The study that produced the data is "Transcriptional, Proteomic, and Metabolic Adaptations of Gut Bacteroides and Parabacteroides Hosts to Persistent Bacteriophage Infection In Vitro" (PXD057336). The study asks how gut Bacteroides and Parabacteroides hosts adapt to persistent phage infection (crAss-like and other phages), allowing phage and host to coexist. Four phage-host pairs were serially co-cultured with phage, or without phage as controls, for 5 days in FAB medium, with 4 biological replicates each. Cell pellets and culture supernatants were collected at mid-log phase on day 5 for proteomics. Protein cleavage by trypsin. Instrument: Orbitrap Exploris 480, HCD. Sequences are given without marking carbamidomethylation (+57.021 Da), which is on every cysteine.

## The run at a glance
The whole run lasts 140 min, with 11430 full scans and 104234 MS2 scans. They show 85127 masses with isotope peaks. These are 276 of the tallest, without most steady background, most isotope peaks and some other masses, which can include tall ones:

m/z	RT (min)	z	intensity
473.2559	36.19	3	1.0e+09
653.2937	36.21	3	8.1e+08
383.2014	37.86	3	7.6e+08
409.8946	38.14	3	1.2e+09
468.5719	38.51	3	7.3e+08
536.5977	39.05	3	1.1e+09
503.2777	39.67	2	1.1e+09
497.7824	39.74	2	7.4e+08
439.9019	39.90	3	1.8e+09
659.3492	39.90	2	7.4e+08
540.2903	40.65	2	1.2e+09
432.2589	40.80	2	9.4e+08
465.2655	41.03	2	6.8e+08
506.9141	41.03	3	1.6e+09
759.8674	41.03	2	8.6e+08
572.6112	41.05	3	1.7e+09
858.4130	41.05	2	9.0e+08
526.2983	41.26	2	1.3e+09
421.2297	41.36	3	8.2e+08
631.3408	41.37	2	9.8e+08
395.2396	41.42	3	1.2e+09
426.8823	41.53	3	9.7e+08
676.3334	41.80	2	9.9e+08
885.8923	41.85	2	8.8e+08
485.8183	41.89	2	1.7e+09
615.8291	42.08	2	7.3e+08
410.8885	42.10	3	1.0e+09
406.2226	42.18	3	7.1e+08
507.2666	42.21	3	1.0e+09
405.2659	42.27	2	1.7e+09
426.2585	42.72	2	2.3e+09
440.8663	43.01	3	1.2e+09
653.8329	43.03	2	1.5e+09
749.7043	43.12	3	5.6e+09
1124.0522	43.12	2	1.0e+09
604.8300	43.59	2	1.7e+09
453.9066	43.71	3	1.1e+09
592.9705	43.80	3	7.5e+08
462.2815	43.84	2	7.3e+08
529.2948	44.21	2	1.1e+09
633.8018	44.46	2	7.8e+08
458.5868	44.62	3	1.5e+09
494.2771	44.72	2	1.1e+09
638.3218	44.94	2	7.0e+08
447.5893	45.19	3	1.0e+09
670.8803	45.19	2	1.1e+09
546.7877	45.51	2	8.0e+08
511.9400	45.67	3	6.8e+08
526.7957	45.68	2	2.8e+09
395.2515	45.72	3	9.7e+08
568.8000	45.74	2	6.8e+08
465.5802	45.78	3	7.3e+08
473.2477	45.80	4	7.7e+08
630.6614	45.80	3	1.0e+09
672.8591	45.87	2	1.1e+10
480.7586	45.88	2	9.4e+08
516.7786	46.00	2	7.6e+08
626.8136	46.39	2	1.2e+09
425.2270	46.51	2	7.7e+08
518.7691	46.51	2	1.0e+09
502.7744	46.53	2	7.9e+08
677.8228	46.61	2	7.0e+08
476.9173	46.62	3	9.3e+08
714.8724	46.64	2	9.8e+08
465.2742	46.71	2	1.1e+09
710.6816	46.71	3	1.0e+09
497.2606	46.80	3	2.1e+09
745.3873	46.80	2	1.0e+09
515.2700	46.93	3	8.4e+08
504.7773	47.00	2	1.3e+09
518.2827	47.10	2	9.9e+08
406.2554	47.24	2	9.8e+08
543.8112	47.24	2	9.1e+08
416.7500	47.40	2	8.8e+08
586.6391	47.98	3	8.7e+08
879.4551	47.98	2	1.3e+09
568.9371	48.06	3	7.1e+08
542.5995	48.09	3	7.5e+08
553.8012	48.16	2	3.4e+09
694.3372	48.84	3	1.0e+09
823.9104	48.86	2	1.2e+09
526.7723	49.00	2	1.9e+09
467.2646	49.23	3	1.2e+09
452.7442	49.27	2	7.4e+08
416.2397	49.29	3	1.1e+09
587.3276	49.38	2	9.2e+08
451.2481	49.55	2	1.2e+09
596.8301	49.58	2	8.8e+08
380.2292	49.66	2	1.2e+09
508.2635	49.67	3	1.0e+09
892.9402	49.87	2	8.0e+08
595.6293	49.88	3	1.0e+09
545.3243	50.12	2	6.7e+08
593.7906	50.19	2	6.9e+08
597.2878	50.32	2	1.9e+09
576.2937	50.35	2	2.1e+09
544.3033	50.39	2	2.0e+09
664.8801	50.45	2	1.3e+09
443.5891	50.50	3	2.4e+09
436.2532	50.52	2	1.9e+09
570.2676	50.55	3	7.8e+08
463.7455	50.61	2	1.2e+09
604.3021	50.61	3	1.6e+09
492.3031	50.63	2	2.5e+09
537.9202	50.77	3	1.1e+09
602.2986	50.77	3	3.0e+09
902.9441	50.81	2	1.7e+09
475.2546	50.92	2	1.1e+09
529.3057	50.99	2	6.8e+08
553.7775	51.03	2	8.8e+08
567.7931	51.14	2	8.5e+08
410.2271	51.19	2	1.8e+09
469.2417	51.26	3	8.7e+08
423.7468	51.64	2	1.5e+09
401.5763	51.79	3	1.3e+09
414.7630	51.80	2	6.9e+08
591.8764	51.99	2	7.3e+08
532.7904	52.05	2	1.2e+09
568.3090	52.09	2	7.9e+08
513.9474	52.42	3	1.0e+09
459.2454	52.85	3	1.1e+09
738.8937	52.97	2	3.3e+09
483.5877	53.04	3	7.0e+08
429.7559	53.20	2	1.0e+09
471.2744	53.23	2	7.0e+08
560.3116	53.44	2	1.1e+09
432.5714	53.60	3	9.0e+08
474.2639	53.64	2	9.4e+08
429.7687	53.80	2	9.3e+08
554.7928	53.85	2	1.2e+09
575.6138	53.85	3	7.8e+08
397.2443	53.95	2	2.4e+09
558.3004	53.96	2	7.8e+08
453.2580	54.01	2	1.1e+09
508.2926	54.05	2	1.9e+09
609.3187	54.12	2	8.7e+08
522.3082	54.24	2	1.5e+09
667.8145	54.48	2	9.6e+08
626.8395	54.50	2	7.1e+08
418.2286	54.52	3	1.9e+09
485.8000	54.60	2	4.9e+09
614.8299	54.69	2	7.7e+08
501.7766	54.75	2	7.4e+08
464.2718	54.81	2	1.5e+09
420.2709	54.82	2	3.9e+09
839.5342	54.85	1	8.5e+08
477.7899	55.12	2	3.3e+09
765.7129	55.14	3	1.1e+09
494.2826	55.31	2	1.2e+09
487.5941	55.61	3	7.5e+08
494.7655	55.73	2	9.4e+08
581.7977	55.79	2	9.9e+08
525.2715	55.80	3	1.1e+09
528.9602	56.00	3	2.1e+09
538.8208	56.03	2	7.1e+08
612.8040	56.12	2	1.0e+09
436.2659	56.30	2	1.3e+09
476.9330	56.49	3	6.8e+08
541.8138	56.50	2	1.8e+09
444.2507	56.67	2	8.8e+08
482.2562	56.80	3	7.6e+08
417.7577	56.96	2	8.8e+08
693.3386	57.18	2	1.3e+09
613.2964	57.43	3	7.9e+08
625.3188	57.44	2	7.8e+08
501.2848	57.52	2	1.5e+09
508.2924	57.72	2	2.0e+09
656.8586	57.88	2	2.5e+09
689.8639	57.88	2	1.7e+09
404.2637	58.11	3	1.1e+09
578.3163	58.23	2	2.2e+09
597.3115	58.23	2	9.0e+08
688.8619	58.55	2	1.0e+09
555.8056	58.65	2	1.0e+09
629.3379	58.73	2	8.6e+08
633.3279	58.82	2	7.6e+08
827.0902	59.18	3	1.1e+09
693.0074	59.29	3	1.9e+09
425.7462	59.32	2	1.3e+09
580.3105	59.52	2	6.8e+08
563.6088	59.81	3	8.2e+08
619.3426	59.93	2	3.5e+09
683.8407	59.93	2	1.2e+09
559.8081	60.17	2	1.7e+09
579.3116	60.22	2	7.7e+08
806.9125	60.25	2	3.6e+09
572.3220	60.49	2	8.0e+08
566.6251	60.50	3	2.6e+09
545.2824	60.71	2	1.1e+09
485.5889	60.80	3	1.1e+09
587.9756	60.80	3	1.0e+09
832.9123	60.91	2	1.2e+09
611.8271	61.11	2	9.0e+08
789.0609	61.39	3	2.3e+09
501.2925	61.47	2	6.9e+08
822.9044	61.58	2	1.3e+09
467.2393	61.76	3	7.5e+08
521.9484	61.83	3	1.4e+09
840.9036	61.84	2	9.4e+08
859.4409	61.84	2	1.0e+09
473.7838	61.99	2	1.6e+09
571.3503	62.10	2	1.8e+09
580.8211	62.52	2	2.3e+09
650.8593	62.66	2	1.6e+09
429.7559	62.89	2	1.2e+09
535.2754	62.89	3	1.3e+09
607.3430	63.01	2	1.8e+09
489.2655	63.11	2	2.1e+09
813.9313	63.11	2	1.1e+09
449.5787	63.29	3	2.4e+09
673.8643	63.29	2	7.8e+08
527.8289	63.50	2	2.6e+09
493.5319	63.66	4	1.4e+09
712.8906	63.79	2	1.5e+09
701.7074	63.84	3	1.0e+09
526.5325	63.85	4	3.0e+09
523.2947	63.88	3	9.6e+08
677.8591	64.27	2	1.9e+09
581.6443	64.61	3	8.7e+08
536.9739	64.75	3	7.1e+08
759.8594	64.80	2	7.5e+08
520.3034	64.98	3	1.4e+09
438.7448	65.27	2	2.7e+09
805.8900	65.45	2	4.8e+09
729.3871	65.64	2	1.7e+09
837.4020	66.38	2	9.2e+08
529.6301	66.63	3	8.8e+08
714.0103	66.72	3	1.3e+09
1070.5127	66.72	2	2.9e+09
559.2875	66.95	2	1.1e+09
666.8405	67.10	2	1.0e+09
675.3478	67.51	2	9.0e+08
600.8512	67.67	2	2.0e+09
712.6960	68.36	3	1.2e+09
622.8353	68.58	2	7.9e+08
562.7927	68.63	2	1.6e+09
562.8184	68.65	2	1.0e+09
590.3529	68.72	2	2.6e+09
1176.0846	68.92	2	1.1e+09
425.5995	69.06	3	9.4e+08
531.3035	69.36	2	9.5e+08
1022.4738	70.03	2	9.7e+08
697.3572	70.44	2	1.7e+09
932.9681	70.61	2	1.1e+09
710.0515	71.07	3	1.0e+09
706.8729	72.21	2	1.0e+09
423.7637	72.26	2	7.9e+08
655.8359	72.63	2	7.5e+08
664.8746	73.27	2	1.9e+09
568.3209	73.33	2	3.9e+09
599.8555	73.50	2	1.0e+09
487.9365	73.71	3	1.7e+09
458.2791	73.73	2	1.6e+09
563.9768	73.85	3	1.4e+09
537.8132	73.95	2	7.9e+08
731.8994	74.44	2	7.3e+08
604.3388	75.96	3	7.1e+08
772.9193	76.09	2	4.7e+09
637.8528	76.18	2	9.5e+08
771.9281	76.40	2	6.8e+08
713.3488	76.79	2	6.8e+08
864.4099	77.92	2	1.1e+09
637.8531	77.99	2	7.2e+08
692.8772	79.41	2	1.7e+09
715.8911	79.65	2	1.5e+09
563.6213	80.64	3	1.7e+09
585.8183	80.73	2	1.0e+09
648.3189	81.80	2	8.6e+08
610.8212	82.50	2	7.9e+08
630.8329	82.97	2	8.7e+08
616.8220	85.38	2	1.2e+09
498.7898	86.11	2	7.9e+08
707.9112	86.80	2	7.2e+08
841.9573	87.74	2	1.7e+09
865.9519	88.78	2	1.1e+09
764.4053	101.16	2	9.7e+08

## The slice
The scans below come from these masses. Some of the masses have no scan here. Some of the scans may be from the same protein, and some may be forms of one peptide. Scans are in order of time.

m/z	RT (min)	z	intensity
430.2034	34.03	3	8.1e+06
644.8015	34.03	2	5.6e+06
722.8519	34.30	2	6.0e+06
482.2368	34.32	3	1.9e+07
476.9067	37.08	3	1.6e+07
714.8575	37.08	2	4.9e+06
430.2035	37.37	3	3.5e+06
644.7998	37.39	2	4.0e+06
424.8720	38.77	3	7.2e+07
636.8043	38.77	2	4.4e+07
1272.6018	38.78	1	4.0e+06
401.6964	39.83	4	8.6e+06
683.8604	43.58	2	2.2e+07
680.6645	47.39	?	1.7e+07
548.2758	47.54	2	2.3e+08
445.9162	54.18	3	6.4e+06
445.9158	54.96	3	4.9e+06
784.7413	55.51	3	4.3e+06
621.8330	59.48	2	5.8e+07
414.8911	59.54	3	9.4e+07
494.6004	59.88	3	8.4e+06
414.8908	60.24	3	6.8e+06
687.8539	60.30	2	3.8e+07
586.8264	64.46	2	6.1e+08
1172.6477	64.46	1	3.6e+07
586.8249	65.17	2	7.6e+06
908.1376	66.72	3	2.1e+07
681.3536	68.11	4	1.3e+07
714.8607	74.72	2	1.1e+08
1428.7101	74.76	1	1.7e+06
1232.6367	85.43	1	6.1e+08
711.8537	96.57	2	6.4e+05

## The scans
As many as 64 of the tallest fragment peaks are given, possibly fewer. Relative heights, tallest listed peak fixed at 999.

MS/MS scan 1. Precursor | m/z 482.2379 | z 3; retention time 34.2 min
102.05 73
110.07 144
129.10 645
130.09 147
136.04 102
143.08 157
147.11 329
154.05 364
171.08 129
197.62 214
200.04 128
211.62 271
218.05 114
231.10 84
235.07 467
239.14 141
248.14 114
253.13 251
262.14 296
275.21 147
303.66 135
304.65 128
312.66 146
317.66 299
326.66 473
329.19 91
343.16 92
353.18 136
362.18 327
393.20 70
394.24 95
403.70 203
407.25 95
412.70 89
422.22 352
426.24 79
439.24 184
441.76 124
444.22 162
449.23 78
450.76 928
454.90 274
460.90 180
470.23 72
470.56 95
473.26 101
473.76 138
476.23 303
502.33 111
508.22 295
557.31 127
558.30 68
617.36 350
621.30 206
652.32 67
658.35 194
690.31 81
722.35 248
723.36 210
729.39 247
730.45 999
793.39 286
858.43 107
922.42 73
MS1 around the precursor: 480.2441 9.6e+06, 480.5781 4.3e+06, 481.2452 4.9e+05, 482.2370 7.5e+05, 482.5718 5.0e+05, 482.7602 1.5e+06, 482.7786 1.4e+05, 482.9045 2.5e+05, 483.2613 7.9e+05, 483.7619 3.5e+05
Peptide: RAGHTEATIDM(+15.99)AR 0.99
What each peak is: 102.05 [Imm-E] | 110.07 [Imm-H] | 211.62 [b4^2+] | 253.13 [b5-18^2+] | 262.14 [b5^2+] | 317.66 [b6-18^2+] | 326.66 [b6^2+] | 329.19 [y3-64] | 353.18 [b7-18^2+] | 362.18 [b7^2+] | 403.70 [b8-18^2+] | 412.70 [b8^2+] | 422.22 [b4] | 444.22 [y4-64] | 460.90 [parent-64^3+] | 476.23 [parent-18^3+] | 508.22 [y4] | 557.31 [y5-64] | 621.30 [y5] | 652.32 [b6] | 658.35 [y6-64] | 722.35 [y6] | 729.39 [y7-64] | 793.39 [y7] | 858.43 [y8-64] | 922.42 [y8]
Probable co-eluting peptide: SM(+15.99)IDNIKK, 2+, precursor 482.76. Ions: 147.11 [y1] | 235.07 [b2] | 275.21 [y2] | 502.33 [y4] | 617.36 [y5] | 690.31 [b6] | 730.45 [y6]

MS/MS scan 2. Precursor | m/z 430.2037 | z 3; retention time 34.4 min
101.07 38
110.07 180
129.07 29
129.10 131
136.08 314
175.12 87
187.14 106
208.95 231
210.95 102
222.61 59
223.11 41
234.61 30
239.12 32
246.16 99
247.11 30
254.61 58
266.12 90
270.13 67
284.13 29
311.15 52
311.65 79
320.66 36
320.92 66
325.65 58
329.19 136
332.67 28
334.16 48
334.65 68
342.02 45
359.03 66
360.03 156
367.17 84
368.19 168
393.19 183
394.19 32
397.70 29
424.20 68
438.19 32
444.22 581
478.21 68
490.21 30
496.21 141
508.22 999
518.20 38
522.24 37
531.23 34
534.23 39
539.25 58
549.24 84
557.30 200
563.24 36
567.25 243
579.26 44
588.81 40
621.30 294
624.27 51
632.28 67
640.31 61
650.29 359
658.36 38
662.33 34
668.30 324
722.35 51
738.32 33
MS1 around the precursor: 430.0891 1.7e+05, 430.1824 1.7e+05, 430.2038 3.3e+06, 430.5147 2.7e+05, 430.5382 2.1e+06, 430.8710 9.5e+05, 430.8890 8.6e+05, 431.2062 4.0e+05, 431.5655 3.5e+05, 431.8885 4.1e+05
Relative to scan 1, the neutral mass is about 156.10 Da lighter. Recurring here: that scan's y4, y5 and y6. Moved by the same mass, divided by the ion's charge: that scan's b4 to 266.12 (b3 here), b6 to 496.21 (b5 here), b7^2+ to 284.13 (b6^2+ here), b8^2+ to 334.65 (b7^2+ here).
Peptide: AGHTEATIDM(+15.99)AR 0.99
What each peak is: 101.07 [a2] | 110.07 [Imm-H] | 129.07 [b2] | 175.12 [y1] | 222.61 [y4-64^2+] | 239.12 [internal HT] | 246.16 [y2] | 254.61 [y4^2+] | 266.12 [b3] | 284.13 [b6^2+] | 311.15 [y5^2+] | 325.65 [b7-18^2+] | 329.19 [y3-64] | 334.65 [b7^2+] | 367.17 [b4] | 393.19 [y3] | 424.20 [parent-18^3+] | 444.22 [y4-64] | 478.21 [b5-18] | 490.21 [y4-18] | 496.21 [b5] | 508.22 [y4] | 539.25 [a6] | 549.24 [b6-18] | 557.30 [y5-64] | 567.25 [b6] | 621.30 [y5] | 640.31 [a7] | 650.29 [b7-18] | 668.30 [b7] | 722.35 [y6]

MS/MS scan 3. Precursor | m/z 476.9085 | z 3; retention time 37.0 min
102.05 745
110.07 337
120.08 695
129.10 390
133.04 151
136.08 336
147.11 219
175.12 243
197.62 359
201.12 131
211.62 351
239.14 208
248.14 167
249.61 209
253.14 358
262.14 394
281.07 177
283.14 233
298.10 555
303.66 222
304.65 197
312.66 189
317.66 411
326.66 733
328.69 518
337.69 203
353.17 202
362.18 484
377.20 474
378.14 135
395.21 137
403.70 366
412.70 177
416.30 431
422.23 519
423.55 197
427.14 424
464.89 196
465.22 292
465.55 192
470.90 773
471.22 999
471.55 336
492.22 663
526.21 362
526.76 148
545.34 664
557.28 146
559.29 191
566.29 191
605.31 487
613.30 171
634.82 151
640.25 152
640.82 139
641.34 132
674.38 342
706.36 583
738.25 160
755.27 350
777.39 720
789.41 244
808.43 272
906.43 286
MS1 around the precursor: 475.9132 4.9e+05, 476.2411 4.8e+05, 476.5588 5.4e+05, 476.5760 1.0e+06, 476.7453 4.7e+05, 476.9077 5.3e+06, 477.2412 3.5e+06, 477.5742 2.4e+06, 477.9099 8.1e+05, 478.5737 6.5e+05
Relative to scan 1, the neutral mass is about 15.99 Da lighter. Shared peaks include scan 1's b4, b4^2+, b5^2+, b6^2+, b7^2+ and b8^2+. Shifted by that mass: scan 1's y4 to 492.22, y5 to 605.31, y6 to 706.36, y7 to 777.39, y8 to 906.43.
Peptide: RAGHTEATIDMAR 0.90
What each peak is: 102.05 [Imm-E] | 110.07 [Imm-H] | 175.12 [y1] | 211.62 [b4^2+] | 253.14 [b5-18^2+] | 262.14 [b5^2+] | 317.66 [b6-18^2+] | 326.66 [b6^2+] | 353.17 [b7-18^2+] | 362.18 [b7^2+] | 377.20 [y3] | 403.70 [b8-18^2+] | 412.70 [b8^2+] | 422.23 [b4] | 470.90 [parent-18^3+] | 492.22 [y4] | 526.76 [b10^2+] | 605.31 [y5] | 706.36 [y6] | 777.39 [y7] | 906.43 [y8]

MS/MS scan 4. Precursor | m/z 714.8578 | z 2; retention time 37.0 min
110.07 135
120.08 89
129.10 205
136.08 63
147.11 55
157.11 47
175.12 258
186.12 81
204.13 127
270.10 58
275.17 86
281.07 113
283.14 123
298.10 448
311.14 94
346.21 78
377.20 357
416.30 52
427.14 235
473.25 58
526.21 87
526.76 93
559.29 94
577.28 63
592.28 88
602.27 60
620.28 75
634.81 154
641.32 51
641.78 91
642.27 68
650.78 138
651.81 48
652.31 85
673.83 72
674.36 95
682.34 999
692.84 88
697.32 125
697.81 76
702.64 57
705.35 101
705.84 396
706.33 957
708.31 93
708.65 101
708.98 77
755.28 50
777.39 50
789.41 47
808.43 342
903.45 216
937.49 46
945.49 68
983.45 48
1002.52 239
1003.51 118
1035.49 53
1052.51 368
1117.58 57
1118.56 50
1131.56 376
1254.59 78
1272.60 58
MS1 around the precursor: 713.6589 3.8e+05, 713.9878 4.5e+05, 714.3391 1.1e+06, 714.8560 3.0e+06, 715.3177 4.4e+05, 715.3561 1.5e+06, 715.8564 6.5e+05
Peptide: FYATHPEHVAAGK selected as M+1 0.85
What each peak is: 110.07 [Imm-H] | 120.08 [Imm-F] | 129.10 [y1-18] | 136.08 [Imm-Y] | 147.11 [y1] | 186.12 [y2-18] | 204.13 [y2] | 275.17 [y3] | 283.14 [a2] | 311.14 [b2] | 346.21 [y4] | 473.25 [y9^2+] | 559.29 [y11^2+] | 577.28 [b10^2+] | 592.28 [a5] | 602.27 [b5-18] | 620.28 [b5] | 705.35 [parent-18^2+] | 705.84 [parent-17^2+] | 706.33 [parent-17^2+ isotope] | 808.43 [y8] | 945.49 [y9] | 983.45 [b8] | 1117.58 [y11]
Probable co-eluting peptide: RAGHTEATIDMAR, 2+, precursor 714.85. Ions: 175.12 [y1] | 377.20 [y3] | 777.39 [y7] | 937.49 [b9] | 1052.51 [b10] | 1254.59 [b12] | 1272.60 [y12]

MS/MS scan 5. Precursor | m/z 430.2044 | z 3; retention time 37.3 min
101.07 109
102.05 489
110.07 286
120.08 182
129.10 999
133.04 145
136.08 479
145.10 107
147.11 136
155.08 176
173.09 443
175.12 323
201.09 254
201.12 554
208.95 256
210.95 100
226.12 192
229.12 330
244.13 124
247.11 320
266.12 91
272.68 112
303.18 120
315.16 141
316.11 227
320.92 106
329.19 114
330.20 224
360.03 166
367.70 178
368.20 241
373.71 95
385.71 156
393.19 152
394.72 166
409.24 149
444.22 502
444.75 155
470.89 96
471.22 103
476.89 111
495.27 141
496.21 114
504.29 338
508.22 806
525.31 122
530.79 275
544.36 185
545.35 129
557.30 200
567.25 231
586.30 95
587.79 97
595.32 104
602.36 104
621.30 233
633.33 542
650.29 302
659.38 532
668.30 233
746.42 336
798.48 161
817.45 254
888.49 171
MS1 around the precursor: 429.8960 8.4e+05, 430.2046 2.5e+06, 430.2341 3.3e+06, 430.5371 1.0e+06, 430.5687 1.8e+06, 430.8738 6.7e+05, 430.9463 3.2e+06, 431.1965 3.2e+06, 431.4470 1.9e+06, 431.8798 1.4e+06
Same precursor as scan 2, but 3 min later. Shared peaks include that scan's b3, b5, b6, b7, y1, y3, y4 and y5.
Peptide: AGHTEATIDM(+15.99)AR 0.99
What each peak is: 101.07 [a2] | 102.05 [Imm-E] | 110.07 [Imm-H] | 175.12 [y1] | 266.12 [b3] | 393.19 [y3] | 444.22 [y4-64] | 496.21 [b5] | 508.22 [y4] | 557.30 [y5-64] | 567.25 [b6] | 621.30 [y5] | 650.29 [b7-18] | 668.30 [b7]
Probable co-eluting peptide: VEATAAIEGSGKR, 3+, precursor 430.23. Ions: 229.12 [b2] | 504.29 [y5] | 633.33 [y6] | 746.42 [y7] | 817.45 [y8] | 888.49 [y9]

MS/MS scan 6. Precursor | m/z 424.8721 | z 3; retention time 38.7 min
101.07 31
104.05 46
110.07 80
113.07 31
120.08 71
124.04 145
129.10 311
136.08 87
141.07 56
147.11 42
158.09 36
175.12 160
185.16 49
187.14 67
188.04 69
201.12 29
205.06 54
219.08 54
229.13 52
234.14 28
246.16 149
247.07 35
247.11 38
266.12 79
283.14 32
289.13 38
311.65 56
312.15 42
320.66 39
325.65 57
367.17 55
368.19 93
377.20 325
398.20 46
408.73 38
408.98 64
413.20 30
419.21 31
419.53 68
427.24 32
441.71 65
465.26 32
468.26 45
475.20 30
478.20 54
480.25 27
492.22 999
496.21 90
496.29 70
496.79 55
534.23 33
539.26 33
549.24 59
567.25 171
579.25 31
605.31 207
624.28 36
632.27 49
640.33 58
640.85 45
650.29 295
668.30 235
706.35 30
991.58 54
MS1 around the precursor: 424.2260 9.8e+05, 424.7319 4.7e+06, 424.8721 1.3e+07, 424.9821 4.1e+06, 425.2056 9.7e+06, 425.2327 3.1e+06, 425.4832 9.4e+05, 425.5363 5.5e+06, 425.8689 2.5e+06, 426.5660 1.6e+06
Against scan 2, this peptide measures about 15.99 Da lighter. Recurring here: scan 2's b3, b4, b6, b7, y1 and y2. Moved by the same mass: that scan's y3 to 377.20, y4 to 492.22, y5 to 605.31, y6 to 706.35.
Peptide: AGHTEATIDMAR 0.99
What each peak is: 101.07 [a2] | 104.05 [Imm-M] | 110.07 [Imm-H] | 158.09 [y1-17] | 175.12 [y1] | 219.08 [internal DM-28] | 229.13 [y2-17] | 246.16 [y2] | 247.07 [internal DM] | 266.12 [b3] | 325.65 [b7-18^2+] | 367.17 [b4] | 377.20 [y3] | 475.20 [y4-17] | 478.20 [b5-18] | 492.22 [y4] | 539.26 [a6] | 549.24 [b6-18] | 567.25 [b6] | 605.31 [y5] | 650.29 [b7-18] | 668.30 [b7] | 706.35 [y6]

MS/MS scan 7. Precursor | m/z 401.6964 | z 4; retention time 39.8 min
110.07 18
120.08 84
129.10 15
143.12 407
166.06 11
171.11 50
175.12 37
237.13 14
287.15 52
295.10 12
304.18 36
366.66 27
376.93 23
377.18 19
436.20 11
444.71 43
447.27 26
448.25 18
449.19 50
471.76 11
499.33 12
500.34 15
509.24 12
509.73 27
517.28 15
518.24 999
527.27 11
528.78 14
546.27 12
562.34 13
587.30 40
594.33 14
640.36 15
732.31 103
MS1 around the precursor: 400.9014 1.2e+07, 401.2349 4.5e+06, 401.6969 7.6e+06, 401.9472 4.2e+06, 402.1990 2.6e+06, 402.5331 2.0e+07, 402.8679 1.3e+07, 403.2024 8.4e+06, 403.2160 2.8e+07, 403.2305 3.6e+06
Peptide: VHSSCATGD(-18.01)IFGSKR 0.20; or VHSSCAT(-18.01)GDIFGSKR 0.15
What each peak is for the first candidate: 110.07 [Imm-H] | 120.08 [Imm-F] | 175.12 [y1] | 237.13 [b2] | 376.93 [y14^4+] | 377.18 [y14^4+ isotope] | 447.27 [y4] | 517.28 [y10^2+] | 594.33 [y5]

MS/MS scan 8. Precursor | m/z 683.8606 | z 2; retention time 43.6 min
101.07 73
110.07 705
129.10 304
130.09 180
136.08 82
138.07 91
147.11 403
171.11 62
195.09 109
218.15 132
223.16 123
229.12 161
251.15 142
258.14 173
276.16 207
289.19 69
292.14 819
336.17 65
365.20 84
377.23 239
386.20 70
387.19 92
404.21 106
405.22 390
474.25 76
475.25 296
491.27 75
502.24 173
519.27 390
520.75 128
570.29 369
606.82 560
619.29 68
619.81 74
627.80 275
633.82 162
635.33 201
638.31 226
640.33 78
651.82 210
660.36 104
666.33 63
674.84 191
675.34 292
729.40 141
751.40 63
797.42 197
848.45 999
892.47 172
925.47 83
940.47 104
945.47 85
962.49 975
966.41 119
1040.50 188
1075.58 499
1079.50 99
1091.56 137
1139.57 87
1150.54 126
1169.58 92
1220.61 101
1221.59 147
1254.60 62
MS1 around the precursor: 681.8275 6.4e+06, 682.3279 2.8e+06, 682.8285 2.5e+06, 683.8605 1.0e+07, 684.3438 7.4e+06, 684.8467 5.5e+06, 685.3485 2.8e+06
Peptide: PGHINPLYAQEK 0.99
What each peak is: 101.07 [Imm-Q] | 110.07 [Imm-H] | 129.10 [y1-18] | 130.09 [y1-17] | 136.08 [Imm-Y] | 147.11 [y1] | 195.09 [internal GH] | 223.16 [internal HI-28] | 251.15 [internal HI] | 258.14 [y2-18] | 276.16 [y2] | 292.14 [b3] | 377.23 [a4] | 386.20 [y3-18] | 387.19 [y3-17] | 404.21 [y3] | 405.22 [b4] | 475.25 [y4] | 491.27 [a5] | 502.24 [b5-17] | 519.27 [b5] | 606.82 [y10^2+] | 635.33 [y11^2+] | 638.31 [y5] | 675.34 [parent-17^2+] | 729.40 [b7] | 751.40 [y6] | 848.45 [y7] | 892.47 [b8] | 945.47 [y8-17] | 962.49 [y8] | 1075.58 [y9] | 1091.56 [b10] | 1220.61 [b11]

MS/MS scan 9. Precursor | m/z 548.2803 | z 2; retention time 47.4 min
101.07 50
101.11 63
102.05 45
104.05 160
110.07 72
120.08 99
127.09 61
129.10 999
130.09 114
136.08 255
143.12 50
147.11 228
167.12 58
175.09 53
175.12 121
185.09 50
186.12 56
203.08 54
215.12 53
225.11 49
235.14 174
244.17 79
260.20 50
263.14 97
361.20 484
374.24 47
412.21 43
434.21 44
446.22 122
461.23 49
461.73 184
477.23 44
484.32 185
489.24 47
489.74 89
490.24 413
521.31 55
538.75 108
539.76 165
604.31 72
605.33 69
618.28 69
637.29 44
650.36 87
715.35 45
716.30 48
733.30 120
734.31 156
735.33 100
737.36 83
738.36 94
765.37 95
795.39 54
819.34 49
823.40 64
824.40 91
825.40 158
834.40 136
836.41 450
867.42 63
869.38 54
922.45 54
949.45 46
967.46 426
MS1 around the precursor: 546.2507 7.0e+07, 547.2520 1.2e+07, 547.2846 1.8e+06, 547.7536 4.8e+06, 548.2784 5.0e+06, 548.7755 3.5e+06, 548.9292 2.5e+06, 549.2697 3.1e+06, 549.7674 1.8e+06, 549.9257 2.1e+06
Peptide: KMADEFNLK 0.99
What each peak is: 101.11 [a1] | 102.05 [Imm-E] | 104.05 [Imm-M] | 120.08 [Imm-F] | 129.10 [y1-18] | 130.09 [y1-17] | 147.11 [y1] | 260.20 [y2] | 374.24 [y3] | 521.31 [y4] | 539.76 [parent-17^2+] | 650.36 [y5] | 765.37 [y6] | 819.34 [b7-17] | 836.41 [y7] | 949.45 [b8] | 967.46 [y8]

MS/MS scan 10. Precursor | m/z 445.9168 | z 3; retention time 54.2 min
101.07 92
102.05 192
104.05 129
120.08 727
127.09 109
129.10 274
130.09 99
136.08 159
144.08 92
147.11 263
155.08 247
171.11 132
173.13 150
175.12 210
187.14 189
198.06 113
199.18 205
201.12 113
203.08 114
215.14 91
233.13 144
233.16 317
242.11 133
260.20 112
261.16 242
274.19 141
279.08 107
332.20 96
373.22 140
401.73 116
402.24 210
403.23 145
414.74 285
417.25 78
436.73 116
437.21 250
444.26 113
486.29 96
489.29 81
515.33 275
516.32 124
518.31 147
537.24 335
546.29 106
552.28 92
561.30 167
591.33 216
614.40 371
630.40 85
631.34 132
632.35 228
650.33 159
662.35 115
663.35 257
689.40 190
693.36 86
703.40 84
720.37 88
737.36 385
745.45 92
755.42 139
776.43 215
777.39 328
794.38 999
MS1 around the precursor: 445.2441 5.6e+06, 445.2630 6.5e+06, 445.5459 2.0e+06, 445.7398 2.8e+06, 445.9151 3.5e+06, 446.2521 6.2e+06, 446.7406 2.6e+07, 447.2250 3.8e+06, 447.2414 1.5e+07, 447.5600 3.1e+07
Peptide: ITPEKVNFM(+15.99)LK 0.90
What each peak is: 102.05 [Imm-E] | 104.05 [Imm-M] | 120.08 [Imm-F] | 129.10 [y1-18] | 130.09 [y1-17] | 147.11 [y1] | 187.14 [a2] | 215.14 [b2] | 260.20 [y2] | 561.30 [y9^2+]

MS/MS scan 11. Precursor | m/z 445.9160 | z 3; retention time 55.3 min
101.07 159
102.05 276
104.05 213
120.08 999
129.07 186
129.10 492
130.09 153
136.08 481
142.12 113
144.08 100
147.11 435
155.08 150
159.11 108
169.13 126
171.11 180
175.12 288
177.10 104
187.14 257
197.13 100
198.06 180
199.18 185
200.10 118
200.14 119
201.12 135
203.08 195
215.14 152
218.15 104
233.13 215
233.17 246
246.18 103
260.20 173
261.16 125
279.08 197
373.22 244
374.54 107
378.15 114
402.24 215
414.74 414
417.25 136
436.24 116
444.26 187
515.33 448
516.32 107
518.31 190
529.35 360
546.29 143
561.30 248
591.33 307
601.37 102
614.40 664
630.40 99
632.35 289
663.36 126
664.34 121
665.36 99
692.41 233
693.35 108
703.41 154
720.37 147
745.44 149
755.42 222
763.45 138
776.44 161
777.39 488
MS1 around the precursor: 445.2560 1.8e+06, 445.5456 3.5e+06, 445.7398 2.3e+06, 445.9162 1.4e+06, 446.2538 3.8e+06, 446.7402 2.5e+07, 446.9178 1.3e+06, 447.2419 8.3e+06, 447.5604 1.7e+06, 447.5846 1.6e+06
The same precursor as scan 10. Recurring here: scan 10's b2, y1, y2 and y9^2+.
Peptide: ITPEKVNFM(+15.99)LK 0.90
What each peak is: 102.05 [Imm-E] | 104.05 [Imm-M] | 120.08 [Imm-F] | 129.10 [y1-18] | 130.09 [y1-17] | 147.11 [y1] | 187.14 [a2] | 197.13 [b2-18] | 215.14 [b2] | 260.20 [y2] | 374.54 [y9^3+] | 561.30 [y9^2+]

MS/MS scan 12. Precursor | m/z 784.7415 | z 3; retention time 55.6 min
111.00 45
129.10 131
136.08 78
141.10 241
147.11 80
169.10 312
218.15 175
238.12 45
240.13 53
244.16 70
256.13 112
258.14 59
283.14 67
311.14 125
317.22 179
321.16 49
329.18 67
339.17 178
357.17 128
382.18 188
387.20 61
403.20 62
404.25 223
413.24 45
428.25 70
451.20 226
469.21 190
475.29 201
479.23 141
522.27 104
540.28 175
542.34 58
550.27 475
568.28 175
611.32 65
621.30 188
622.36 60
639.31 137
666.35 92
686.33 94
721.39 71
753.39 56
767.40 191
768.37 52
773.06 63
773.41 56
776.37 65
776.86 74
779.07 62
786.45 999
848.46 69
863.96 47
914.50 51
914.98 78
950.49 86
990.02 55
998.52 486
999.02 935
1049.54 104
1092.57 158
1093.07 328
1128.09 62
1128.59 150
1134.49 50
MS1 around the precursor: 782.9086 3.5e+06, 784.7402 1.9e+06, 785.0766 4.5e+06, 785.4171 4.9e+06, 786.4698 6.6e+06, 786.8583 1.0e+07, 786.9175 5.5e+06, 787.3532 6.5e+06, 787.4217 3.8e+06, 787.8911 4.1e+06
Against scan 8, the neutral mass is about 985.50 Da heavier. Shared peaks include scan 8's y1 and y7. Moved by the same mass, divided by the ion's charge: scan 8's y11^2+ to 1128.09 (y21^2+ here).
Peptide: PASTPATFGRPGHINPLYAQEK 0.90
What each peak is: 129.10 [y1-18] | 136.08 [Imm-Y] | 141.10 [a2] | 147.11 [y1] | 169.10 [b2] | 238.12 [b3-18] | 256.13 [b3] | 258.14 [y2-18] | 329.18 [a4] | 339.17 [b4-18] | 357.17 [b4] | 753.39 [y13-17^2+] | 779.07 [parent-17^3+] | 848.46 [y7] | 863.96 [y15^2+] | 914.50 [y16^2+] | 990.02 [y18-17^2+] | 998.52 [y18^2+] | 999.02 [y18^2+ isotope] | 1092.57 [y20^2+] | 1128.09 [y21^2+] | 1128.59 [y21^2+ isotope]

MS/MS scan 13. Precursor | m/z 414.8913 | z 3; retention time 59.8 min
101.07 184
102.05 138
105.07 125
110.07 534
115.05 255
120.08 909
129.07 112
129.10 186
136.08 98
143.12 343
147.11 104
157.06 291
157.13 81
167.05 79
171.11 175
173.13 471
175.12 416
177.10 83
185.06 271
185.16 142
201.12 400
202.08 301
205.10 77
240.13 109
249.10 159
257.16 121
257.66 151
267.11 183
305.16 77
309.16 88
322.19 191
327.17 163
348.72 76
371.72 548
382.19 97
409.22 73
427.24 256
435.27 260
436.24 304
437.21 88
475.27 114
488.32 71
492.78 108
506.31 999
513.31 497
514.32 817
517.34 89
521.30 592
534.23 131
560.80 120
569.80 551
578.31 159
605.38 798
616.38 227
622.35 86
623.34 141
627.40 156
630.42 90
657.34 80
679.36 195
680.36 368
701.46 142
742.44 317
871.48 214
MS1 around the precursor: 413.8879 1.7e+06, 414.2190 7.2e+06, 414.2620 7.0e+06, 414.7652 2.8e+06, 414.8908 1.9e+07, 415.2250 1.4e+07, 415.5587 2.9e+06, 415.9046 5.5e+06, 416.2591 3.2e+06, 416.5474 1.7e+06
Peptide: SNGLEHVALFR 0.99
What each peak is: 102.05 [Imm-E] | 110.07 [Imm-H] | 120.08 [Imm-F] | 143.12 [internal GL-28] | 171.11 [internal GL] | 175.12 [y1] | 185.06 [b2-17] | 202.08 [b2] | 249.10 [internal EH-18] | 267.11 [internal EH] | 305.16 [y2-17] | 322.19 [y2] | 371.72 [y6^2+] | 409.22 [parent-17^3+] | 427.24 [y7-18^2+] | 435.27 [y3] | 436.24 [y7^2+] | 492.78 [y8^2+] | 506.31 [y4] | 521.30 [y9^2+] | 569.80 [y10-17^2+] | 578.31 [y10^2+] | 605.38 [y5] | 742.44 [y6] | 871.48 [y7]

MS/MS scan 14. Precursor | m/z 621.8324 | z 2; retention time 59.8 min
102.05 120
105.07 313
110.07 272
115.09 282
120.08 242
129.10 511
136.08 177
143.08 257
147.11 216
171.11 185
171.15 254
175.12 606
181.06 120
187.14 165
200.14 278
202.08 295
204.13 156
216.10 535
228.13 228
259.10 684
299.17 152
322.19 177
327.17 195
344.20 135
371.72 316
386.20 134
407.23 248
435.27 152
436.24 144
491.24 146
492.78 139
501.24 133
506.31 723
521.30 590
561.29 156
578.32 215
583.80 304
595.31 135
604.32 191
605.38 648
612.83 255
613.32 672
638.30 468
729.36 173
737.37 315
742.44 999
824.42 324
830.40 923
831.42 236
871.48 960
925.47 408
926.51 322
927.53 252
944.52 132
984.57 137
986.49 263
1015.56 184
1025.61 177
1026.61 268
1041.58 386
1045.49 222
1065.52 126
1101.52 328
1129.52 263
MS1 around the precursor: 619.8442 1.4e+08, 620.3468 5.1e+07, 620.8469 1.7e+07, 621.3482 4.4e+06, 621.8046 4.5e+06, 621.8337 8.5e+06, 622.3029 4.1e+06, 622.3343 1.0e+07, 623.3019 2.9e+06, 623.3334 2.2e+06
Same neutral mass as scan 13, at another charge and at about the same time. Recurring here: that scan's y5, y6, y6^2+, y7, y7^2+, y8^2+, y9^2+ and y10^2+.
Peptide: SNGLEHVALFR 0.99
What each peak is: 102.05 [Imm-E] | 110.07 [Imm-H] | 120.08 [Imm-F] | 171.11 [internal GL] | 175.12 [y1] | 202.08 [b2] | 259.10 [b3] | 322.19 [y2] | 371.72 [y6^2+] | 435.27 [y3] | 436.24 [y7^2+] | 492.78 [y8^2+] | 506.31 [y4] | 521.30 [y9^2+] | 578.32 [y10^2+] | 605.38 [y5] | 612.83 [parent-18^2+] | 613.32 [parent-17^2+] | 742.44 [y6] | 871.48 [y7] | 984.57 [y8] | 1041.58 [y9]
Probable co-eluting peptide: AADGVTDLYYR, 2+, precursor 622.30. Ions: 143.08 [b2] | 729.36 [y5] | 830.40 [y6] | 986.49 [y8] | 1101.52 [y9]

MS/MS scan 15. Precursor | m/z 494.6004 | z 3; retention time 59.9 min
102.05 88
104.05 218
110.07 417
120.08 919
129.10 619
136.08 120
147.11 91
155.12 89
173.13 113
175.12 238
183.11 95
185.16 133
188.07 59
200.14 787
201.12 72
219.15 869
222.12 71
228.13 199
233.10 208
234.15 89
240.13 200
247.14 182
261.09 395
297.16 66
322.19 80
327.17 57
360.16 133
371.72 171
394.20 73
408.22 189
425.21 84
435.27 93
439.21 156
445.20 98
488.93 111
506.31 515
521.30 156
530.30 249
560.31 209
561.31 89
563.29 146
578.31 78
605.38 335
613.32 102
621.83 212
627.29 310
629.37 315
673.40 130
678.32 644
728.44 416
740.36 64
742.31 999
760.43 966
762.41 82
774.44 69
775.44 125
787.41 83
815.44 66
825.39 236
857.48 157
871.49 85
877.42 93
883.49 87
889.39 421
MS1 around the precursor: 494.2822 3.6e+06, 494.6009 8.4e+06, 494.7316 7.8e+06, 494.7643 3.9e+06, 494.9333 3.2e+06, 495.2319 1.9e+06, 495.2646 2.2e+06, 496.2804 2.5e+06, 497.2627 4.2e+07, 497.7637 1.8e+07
Compared with scan 13, this peptide measures about 239.13 Da heavier. The peaks in common include scan 13's y1, y2, y3, y4, y5, y6^2+, y9^2+ and y10^2+.
Peptide: (-17.03)-QKSNGLEHVALFR 0.99
What each peak is: 102.05 [Imm-E] | 110.07 [Imm-H] | 120.08 [Imm-F] | 175.12 [y1] | 222.12 [b2-18] | 240.13 [b2] | 297.16 [b6-18^2+] | 322.19 [y2] | 327.17 [b3] | 371.72 [y6^2+] | 435.27 [y3] | 439.21 [b8^2+] | 488.93 [parent-17^3+] | 506.31 [y4] | 521.30 [y9^2+] | 578.31 [y10^2+] | 605.38 [y5] | 613.32 [y11-17^2+] | 621.83 [y11^2+] | 740.36 [b7] | 877.42 [b8]
Probable co-eluting peptide: MEVVNALGR, 2+, precursor 494.76. Ions: 261.09 [b2] | 360.16 [b3] | 530.30 [y5] | 629.37 [y6] | 728.44 [y7] | 857.48 [y8]

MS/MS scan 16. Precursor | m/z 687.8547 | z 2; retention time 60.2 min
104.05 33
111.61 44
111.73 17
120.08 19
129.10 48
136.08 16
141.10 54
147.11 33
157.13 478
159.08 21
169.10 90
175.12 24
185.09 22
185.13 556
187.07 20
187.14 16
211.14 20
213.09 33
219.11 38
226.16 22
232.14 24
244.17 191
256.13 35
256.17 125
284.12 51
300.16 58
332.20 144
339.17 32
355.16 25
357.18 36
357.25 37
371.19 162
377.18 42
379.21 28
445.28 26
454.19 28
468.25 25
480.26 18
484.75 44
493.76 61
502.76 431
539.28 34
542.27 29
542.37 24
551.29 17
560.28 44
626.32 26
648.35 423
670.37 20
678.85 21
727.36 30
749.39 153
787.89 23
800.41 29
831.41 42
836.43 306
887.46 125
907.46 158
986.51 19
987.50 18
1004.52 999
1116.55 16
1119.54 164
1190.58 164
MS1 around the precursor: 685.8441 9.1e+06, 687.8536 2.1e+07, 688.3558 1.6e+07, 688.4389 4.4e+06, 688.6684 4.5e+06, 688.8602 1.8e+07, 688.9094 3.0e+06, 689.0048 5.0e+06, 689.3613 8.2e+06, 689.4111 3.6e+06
Peptide: ALADPASTPATFGR 0.99
What each peak is: 120.08 [Imm-F] | 141.10 [internal PA-28] | 157.13 [a2] | 159.08 [internal AS] | 169.10 [internal PA] | 175.12 [y1] | 185.09 [internal DP-28] | 185.13 [b2] | 187.07 [internal AD] | 213.09 [internal DP] | 232.14 [y2] | 256.13 [internal PAS] | 256.17 [b3] | 284.12 [internal ADP] | 300.16 [internal LAD] | 355.16 [internal ADPA] | 357.18 [internal PAST] | 371.19 [b4] | 377.18 [internal ATFG] | 379.21 [y3] | 468.25 [b5] | 480.26 [y4] | 493.76 [y10-18^2+] | 502.76 [y10^2+] | 539.28 [b6] | 560.28 [y11^2+] | 626.32 [b7] | 648.35 [y6] | 678.85 [parent-18^2+] | 727.36 [b8] | 749.39 [y7] | 836.43 [y8] | 907.46 [y9] | 986.51 [y10-18] | 1004.52 [y10] | 1119.54 [y11] | 1190.58 [y12]

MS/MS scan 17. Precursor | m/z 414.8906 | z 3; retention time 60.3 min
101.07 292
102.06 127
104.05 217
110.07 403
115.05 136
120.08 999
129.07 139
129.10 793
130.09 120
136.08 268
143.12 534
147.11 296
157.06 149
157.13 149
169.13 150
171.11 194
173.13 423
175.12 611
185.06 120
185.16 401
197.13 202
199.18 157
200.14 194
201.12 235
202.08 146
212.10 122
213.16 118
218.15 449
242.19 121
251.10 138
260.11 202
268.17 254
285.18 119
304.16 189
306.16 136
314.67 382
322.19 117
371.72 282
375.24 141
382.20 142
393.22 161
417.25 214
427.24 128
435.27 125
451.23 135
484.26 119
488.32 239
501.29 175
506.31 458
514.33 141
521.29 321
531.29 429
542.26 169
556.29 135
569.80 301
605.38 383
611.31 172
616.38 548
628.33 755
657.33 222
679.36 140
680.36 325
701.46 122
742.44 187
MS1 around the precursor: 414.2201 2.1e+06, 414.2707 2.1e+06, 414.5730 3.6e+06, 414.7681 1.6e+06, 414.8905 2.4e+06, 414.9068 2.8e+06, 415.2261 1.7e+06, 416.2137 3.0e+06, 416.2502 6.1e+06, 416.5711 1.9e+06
Same neutral mass as scan 14, in a different charge state. Shared peaks include scan 14's y1, y2, y3, y4, y5, y6, y6^2+ and y9^2+.
Peptide: SNGLEHVALFR 0.99
What each peak is: 102.06 [Imm-E] | 110.07 [Imm-H] | 120.08 [Imm-F] | 175.12 [y1] | 185.06 [b2-17] | 202.08 [b2] | 322.19 [y2] | 371.72 [y6^2+] | 427.24 [y7-18^2+] | 435.27 [y3] | 506.31 [y4] | 521.29 [y9^2+] | 569.80 [y10-17^2+] | 605.38 [y5] | 742.44 [y6]

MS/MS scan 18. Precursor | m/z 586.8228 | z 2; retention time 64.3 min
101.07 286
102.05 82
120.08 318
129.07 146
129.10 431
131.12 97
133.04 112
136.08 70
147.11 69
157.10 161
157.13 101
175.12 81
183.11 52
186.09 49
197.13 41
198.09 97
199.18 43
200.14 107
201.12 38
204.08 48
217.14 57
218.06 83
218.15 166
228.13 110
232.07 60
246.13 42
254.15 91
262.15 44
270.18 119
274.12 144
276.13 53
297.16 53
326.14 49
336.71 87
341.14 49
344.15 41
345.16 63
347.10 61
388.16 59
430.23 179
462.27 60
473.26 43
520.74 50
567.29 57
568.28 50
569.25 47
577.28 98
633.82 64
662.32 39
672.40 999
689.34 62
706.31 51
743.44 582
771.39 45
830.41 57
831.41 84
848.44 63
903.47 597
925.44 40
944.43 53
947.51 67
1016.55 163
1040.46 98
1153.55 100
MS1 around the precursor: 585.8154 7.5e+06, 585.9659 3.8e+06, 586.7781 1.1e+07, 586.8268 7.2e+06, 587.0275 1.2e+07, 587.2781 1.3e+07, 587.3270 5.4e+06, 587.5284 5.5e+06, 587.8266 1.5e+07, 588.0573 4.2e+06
Peptide: GVLCAPITVSR 0.90
What each peak is: 129.10 [a2] | 133.04 [Imm-C(cam)] | 157.10 [b2] | 175.12 [y1] | 183.11 [internal TV-18] | 201.12 [internal TV] | 204.08 [internal CA-28] | 232.07 [internal CA] | 246.13 [internal LC-28] | 262.15 [y2] | 270.18 [b3] | 274.12 [internal LC] | 336.71 [y6^2+] | 345.16 [internal LCA] | 462.27 [y4] | 672.40 [y6] | 743.44 [y7] | 903.47 [y8] | 1016.55 [y9]
Probable co-eluting peptide: GAGSAIGCEFQILDDDKHPDAK, 4+, precursor 586.78. Ions: 129.07 [b2] | 147.11 [y1] | 186.09 [b3] | 218.15 [y2] | 344.15 [b5] | 430.23 [y4] | 567.29 [y5] | 925.44 [y8] | 1040.46 [y9] | 1153.55 [y10]

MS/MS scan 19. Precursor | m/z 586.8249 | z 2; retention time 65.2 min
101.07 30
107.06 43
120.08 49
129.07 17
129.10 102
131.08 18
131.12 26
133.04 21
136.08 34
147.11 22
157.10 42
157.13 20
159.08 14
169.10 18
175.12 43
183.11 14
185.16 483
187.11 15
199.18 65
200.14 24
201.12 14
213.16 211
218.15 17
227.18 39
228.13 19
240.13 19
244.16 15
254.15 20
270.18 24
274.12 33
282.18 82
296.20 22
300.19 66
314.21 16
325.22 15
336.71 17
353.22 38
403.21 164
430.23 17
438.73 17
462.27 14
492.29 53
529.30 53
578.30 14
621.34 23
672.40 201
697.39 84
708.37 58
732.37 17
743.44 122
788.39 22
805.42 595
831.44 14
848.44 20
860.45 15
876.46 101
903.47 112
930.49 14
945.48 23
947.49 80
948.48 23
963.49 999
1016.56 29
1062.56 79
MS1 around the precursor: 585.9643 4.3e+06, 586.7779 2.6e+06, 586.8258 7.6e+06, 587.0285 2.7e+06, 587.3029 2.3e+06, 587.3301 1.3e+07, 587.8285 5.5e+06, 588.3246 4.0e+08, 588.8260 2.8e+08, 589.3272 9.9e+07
The same precursor as scan 18. Shared peaks include that scan's b3, y1, y4, y6, y6^2+, y7, y8 and y9.
Peptide: GVLCAPITVSR 0.90
What each peak is: 129.10 [a2] | 133.04 [Imm-C(cam)] | 157.10 [b2] | 175.12 [y1] | 270.18 [b3] | 336.71 [y6^2+] | 462.27 [y4] | 672.40 [y6] | 743.44 [y7] | 903.47 [y8] | 1016.56 [y9]
Probable co-eluting peptide: ILSYPAPGDLK, 2+, precursor 587.33. Ions: 147.11 [y1] | 227.18 [b2] | 314.21 [b3] | 529.30 [y5] | 697.39 [y7] | 860.45 [y8]

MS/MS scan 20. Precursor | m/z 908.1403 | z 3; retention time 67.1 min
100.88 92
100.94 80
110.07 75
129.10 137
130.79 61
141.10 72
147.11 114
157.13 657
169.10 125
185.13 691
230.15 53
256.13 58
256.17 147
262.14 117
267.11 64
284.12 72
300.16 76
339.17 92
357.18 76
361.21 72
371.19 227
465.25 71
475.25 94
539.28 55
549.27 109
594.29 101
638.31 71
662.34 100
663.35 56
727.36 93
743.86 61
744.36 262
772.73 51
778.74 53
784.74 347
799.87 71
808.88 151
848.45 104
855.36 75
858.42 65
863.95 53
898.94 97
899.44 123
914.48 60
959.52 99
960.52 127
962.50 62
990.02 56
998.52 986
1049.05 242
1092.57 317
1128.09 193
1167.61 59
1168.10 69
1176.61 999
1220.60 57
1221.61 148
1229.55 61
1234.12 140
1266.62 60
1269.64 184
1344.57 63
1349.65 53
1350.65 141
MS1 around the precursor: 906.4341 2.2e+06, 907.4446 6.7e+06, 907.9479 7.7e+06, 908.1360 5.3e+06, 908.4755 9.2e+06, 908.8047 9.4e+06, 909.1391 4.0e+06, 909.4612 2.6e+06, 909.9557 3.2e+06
Against scan 12, the neutral mass is about 370.20 Da heavier. Recurring here: that scan's y1, y7, y15^2+, y16^2+, y18^2+, y20^2+ and y21^2+. Moved by the same mass: scan 12's b2 to 539.28 (b6 here), b4 to 727.36 (b8 here).
Peptide: ALADPASTPATFGRPGHINPLYAQEK 0.98
What each peak is: 110.07 [Imm-H] | 129.10 [y1-18] | 141.10 [internal PA-28] | 147.11 [y1] | 157.13 [a2] | 169.10 [internal PA] | 185.13 [b2] | 256.13 [internal PAS] | 256.17 [b3] | 284.12 [internal ADP] | 300.16 [internal LAD] | 357.18 [internal PAST] | 371.19 [b4] | 475.25 [y4] | 539.28 [b6] | 638.31 [y5] | 727.36 [b8] | 848.45 [y7] | 863.95 [y15^2+] | 914.48 [y16^2+] | 962.50 [y8] | 990.02 [y18-17^2+] | 998.52 [y18^2+] | 1049.05 [y19^2+] | 1092.57 [y20^2+] | 1128.09 [y21^2+] | 1167.61 [y22-18^2+] | 1168.10 [y22-17^2+] | 1176.61 [y22^2+] | 1234.12 [y23^2+]
Probable co-eluting peptide: VVEHECTPSILGMVDK, 2+, precursor 907.44. Ions: 262.14 [y2] | 361.21 [y3] | 465.25 [b4] | 549.27 [y5] | 594.29 [b5] | 855.36 [b7] | 959.52 [y9] | 1220.60 [y11]

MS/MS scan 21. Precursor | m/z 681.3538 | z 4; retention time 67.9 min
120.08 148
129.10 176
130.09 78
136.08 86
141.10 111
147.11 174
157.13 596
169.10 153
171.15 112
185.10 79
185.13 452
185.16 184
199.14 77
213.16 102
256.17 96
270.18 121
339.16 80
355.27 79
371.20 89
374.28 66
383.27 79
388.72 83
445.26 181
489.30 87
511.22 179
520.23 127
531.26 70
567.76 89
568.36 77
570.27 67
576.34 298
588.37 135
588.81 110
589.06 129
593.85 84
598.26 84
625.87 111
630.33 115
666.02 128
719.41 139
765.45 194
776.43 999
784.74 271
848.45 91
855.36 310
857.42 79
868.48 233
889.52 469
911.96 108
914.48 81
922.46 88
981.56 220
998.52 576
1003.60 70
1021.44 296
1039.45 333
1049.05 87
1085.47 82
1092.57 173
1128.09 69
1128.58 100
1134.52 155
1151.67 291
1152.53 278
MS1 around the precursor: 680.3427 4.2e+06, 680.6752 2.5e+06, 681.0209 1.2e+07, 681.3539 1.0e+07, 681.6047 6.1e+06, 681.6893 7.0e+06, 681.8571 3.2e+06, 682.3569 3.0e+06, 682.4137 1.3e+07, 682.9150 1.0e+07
The same neutral mass as scan 20, in a different charge state. The peaks in common include that scan's b4, y1, y7, y16^2+, y18^2+, y19^2+, y20^2+ and y21^2+.
Peptide: ALADPASTPATFGRPGHINPLYAQEK 0.90
What each peak is: 120.08 [Imm-F] | 129.10 [y1-18] | 130.09 [y1-17] | 136.08 [Imm-Y] | 147.11 [y1] | 157.13 [a2] | 185.13 [b2] | 256.17 [b3] | 371.20 [b4] | 666.02 [y18^3+] | 784.74 [y22^3+] | 848.45 [y7] | 914.48 [y16^2+] | 998.52 [y18^2+] | 1049.05 [y19^2+] | 1092.57 [y20^2+] | 1128.09 [y21^2+]
Probable co-eluting peptide: VVEHECTPSILGMVDKVK, 3+, precursor 681.02. Ions: 199.14 [b2] | 374.28 [y3] | 489.30 [y4] | 588.37 [y5] | 719.41 [y6] | 776.43 [y7] | 855.36 [b7] | 889.52 [y8] | 1039.45 [b9] | 1152.53 [b10]

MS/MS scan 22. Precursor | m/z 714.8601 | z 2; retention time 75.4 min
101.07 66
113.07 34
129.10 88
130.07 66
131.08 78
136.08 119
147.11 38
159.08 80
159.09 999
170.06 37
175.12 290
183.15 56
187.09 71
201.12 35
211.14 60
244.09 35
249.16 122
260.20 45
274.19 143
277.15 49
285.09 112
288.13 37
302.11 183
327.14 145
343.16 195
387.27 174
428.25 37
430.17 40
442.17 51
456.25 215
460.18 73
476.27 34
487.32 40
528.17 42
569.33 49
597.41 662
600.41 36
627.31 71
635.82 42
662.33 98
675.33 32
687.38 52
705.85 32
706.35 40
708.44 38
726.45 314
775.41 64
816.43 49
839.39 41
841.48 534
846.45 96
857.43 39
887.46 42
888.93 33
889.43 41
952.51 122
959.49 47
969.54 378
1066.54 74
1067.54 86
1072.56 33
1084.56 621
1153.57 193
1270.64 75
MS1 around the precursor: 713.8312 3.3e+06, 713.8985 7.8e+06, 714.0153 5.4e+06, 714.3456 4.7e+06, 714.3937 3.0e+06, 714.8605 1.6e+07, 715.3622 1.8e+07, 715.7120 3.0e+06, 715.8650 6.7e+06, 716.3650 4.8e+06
Peptide: GTWDQDEPILVR 0.99
What each peak is: 101.07 [Imm-Q] | 131.08 [a2] | 159.08 [b2] | 159.09 [Imm-W] | 175.12 [y1] | 183.15 [internal PI-28] | 211.14 [internal PI] | 244.09 [internal DQ] | 274.19 [y2] | 288.13 [internal TW] | 302.11 [internal WD] | 327.14 [b3-18] | 387.27 [y3] | 430.17 [internal WDQ] | 442.17 [b4-18] | 460.18 [b4] | 476.27 [y8-18^2+] | 597.41 [y5] | 627.31 [y10-17^2+] | 635.82 [y10^2+] | 705.85 [parent-18^2+] | 706.35 [parent-17^2+] | 708.44 [y6-18] | 726.45 [y6] | 841.48 [y7] | 952.51 [y8-17] | 969.54 [y8] | 1067.54 [y9-17] | 1084.56 [y9] | 1270.64 [y10]

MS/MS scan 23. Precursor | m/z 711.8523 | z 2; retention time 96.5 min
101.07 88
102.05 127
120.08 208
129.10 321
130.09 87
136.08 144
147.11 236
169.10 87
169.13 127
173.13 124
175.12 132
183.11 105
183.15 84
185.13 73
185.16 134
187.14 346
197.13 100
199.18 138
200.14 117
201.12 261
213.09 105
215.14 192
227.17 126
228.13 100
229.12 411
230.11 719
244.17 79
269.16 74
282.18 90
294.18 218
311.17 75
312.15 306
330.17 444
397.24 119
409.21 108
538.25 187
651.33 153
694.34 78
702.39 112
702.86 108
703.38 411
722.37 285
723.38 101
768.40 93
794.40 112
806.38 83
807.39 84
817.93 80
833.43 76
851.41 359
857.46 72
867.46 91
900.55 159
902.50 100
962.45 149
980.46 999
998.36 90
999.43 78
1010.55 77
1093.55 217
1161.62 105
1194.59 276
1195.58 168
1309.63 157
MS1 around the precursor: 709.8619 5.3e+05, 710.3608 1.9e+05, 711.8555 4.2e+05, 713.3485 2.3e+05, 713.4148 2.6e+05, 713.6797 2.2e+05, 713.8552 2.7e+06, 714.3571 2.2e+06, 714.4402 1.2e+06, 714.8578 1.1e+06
Peptide: LDTIEEAIEDFK 0.99
What each peak is: 102.05 [Imm-E] | 120.08 [Imm-F] | 129.10 [y1-18] | 130.09 [y1-17] | 147.11 [y1] | 185.13 [internal AI] | 187.14 [internal TI-28] | 197.13 [internal TI-18] | 201.12 [a2] | 215.14 [internal TI] | 229.12 [b2] | 294.18 [y2] | 312.15 [b3-18] | 330.17 [b3] | 409.21 [y3] | 538.25 [y4] | 651.33 [y5] | 722.37 [y6] | 851.41 [y7] | 867.46 [b8-18] | 962.45 [y8-18] | 980.46 [y8] | 1093.55 [y9] | 1194.59 [y10] | 1309.63 [y11]

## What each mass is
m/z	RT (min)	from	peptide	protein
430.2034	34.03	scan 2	AGHTEATIDM(+15.99)AR	ribBA
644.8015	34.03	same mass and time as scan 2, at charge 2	AGHTEATIDM(+15.99)AR	ribBA
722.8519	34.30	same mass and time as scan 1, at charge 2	RAGHTEATIDM(+15.99)AR	ribBA
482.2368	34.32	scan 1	RAGHTEATIDM(+15.99)AR	ribBA
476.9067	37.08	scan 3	RAGHTEATIDMAR	ribBA
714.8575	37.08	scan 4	FYATHPEHVAAGK selected as M+1	-
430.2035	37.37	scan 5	AGHTEATIDM(+15.99)AR	ribBA
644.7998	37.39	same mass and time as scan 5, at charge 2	AGHTEATIDM(+15.99)AR	ribBA
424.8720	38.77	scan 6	AGHTEATIDMAR	ribBA
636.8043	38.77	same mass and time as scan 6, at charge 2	AGHTEATIDMAR	ribBA
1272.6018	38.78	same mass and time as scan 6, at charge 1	AGHTEATIDMAR	ribBA
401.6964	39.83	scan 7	VHSSCATGD(-18.01)IFGSKR (only a guess)	ribBA, if the peptide is right
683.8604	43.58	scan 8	PGHINPLYAQEK	ribBA
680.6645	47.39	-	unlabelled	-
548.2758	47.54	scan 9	KMADEFNLK	ribBA
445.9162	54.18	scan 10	ITPEKVNFM(+15.99)LK	ribBA
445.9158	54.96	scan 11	ITPEKVNFM(+15.99)LK	ribBA
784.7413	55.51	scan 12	PASTPATFGRPGHINPLYAQEK	ribBA
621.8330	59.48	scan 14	SNGLEHVALFR	ribBA
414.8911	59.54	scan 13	SNGLEHVALFR	ribBA
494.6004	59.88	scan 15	(-17.03)-QKSNGLEHVALFR	ribBA
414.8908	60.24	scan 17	SNGLEHVALFR	ribBA
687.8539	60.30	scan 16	ALADPASTPATFGR	ribBA
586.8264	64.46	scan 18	GVLCAPITVSR	ribBA
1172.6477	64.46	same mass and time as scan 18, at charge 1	GVLCAPITVSR	ribBA
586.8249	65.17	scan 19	GVLCAPITVSR	ribBA
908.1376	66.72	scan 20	ALADPASTPATFGRPGHINPLYAQEK	ribBA
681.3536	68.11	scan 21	ALADPASTPATFGRPGHINPLYAQEK	ribBA
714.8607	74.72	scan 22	GTWDQDEPILVR	ribBA
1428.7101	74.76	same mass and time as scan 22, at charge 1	GTWDQDEPILVR	ribBA
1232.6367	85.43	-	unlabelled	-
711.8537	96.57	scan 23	LDTIEEAIEDFK	ribBA

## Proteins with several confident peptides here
- Scans 1, 2, 3, 5, 6, 8, 9, 10, 11, 12, 13, 14, 15, 16, 17, 18, 19, 20, 21, 22 and 23: 13 peptides of Riboflavin biosynthesis protein RibBA (ribBA, A0A415AB67, Bacteroides intestinalis). These scans cover residues 6-17, 43-53, 57-67, 113-138, 143-155, 183-191 and 231-255 of its 404 residues. Scan 7 may belong here too.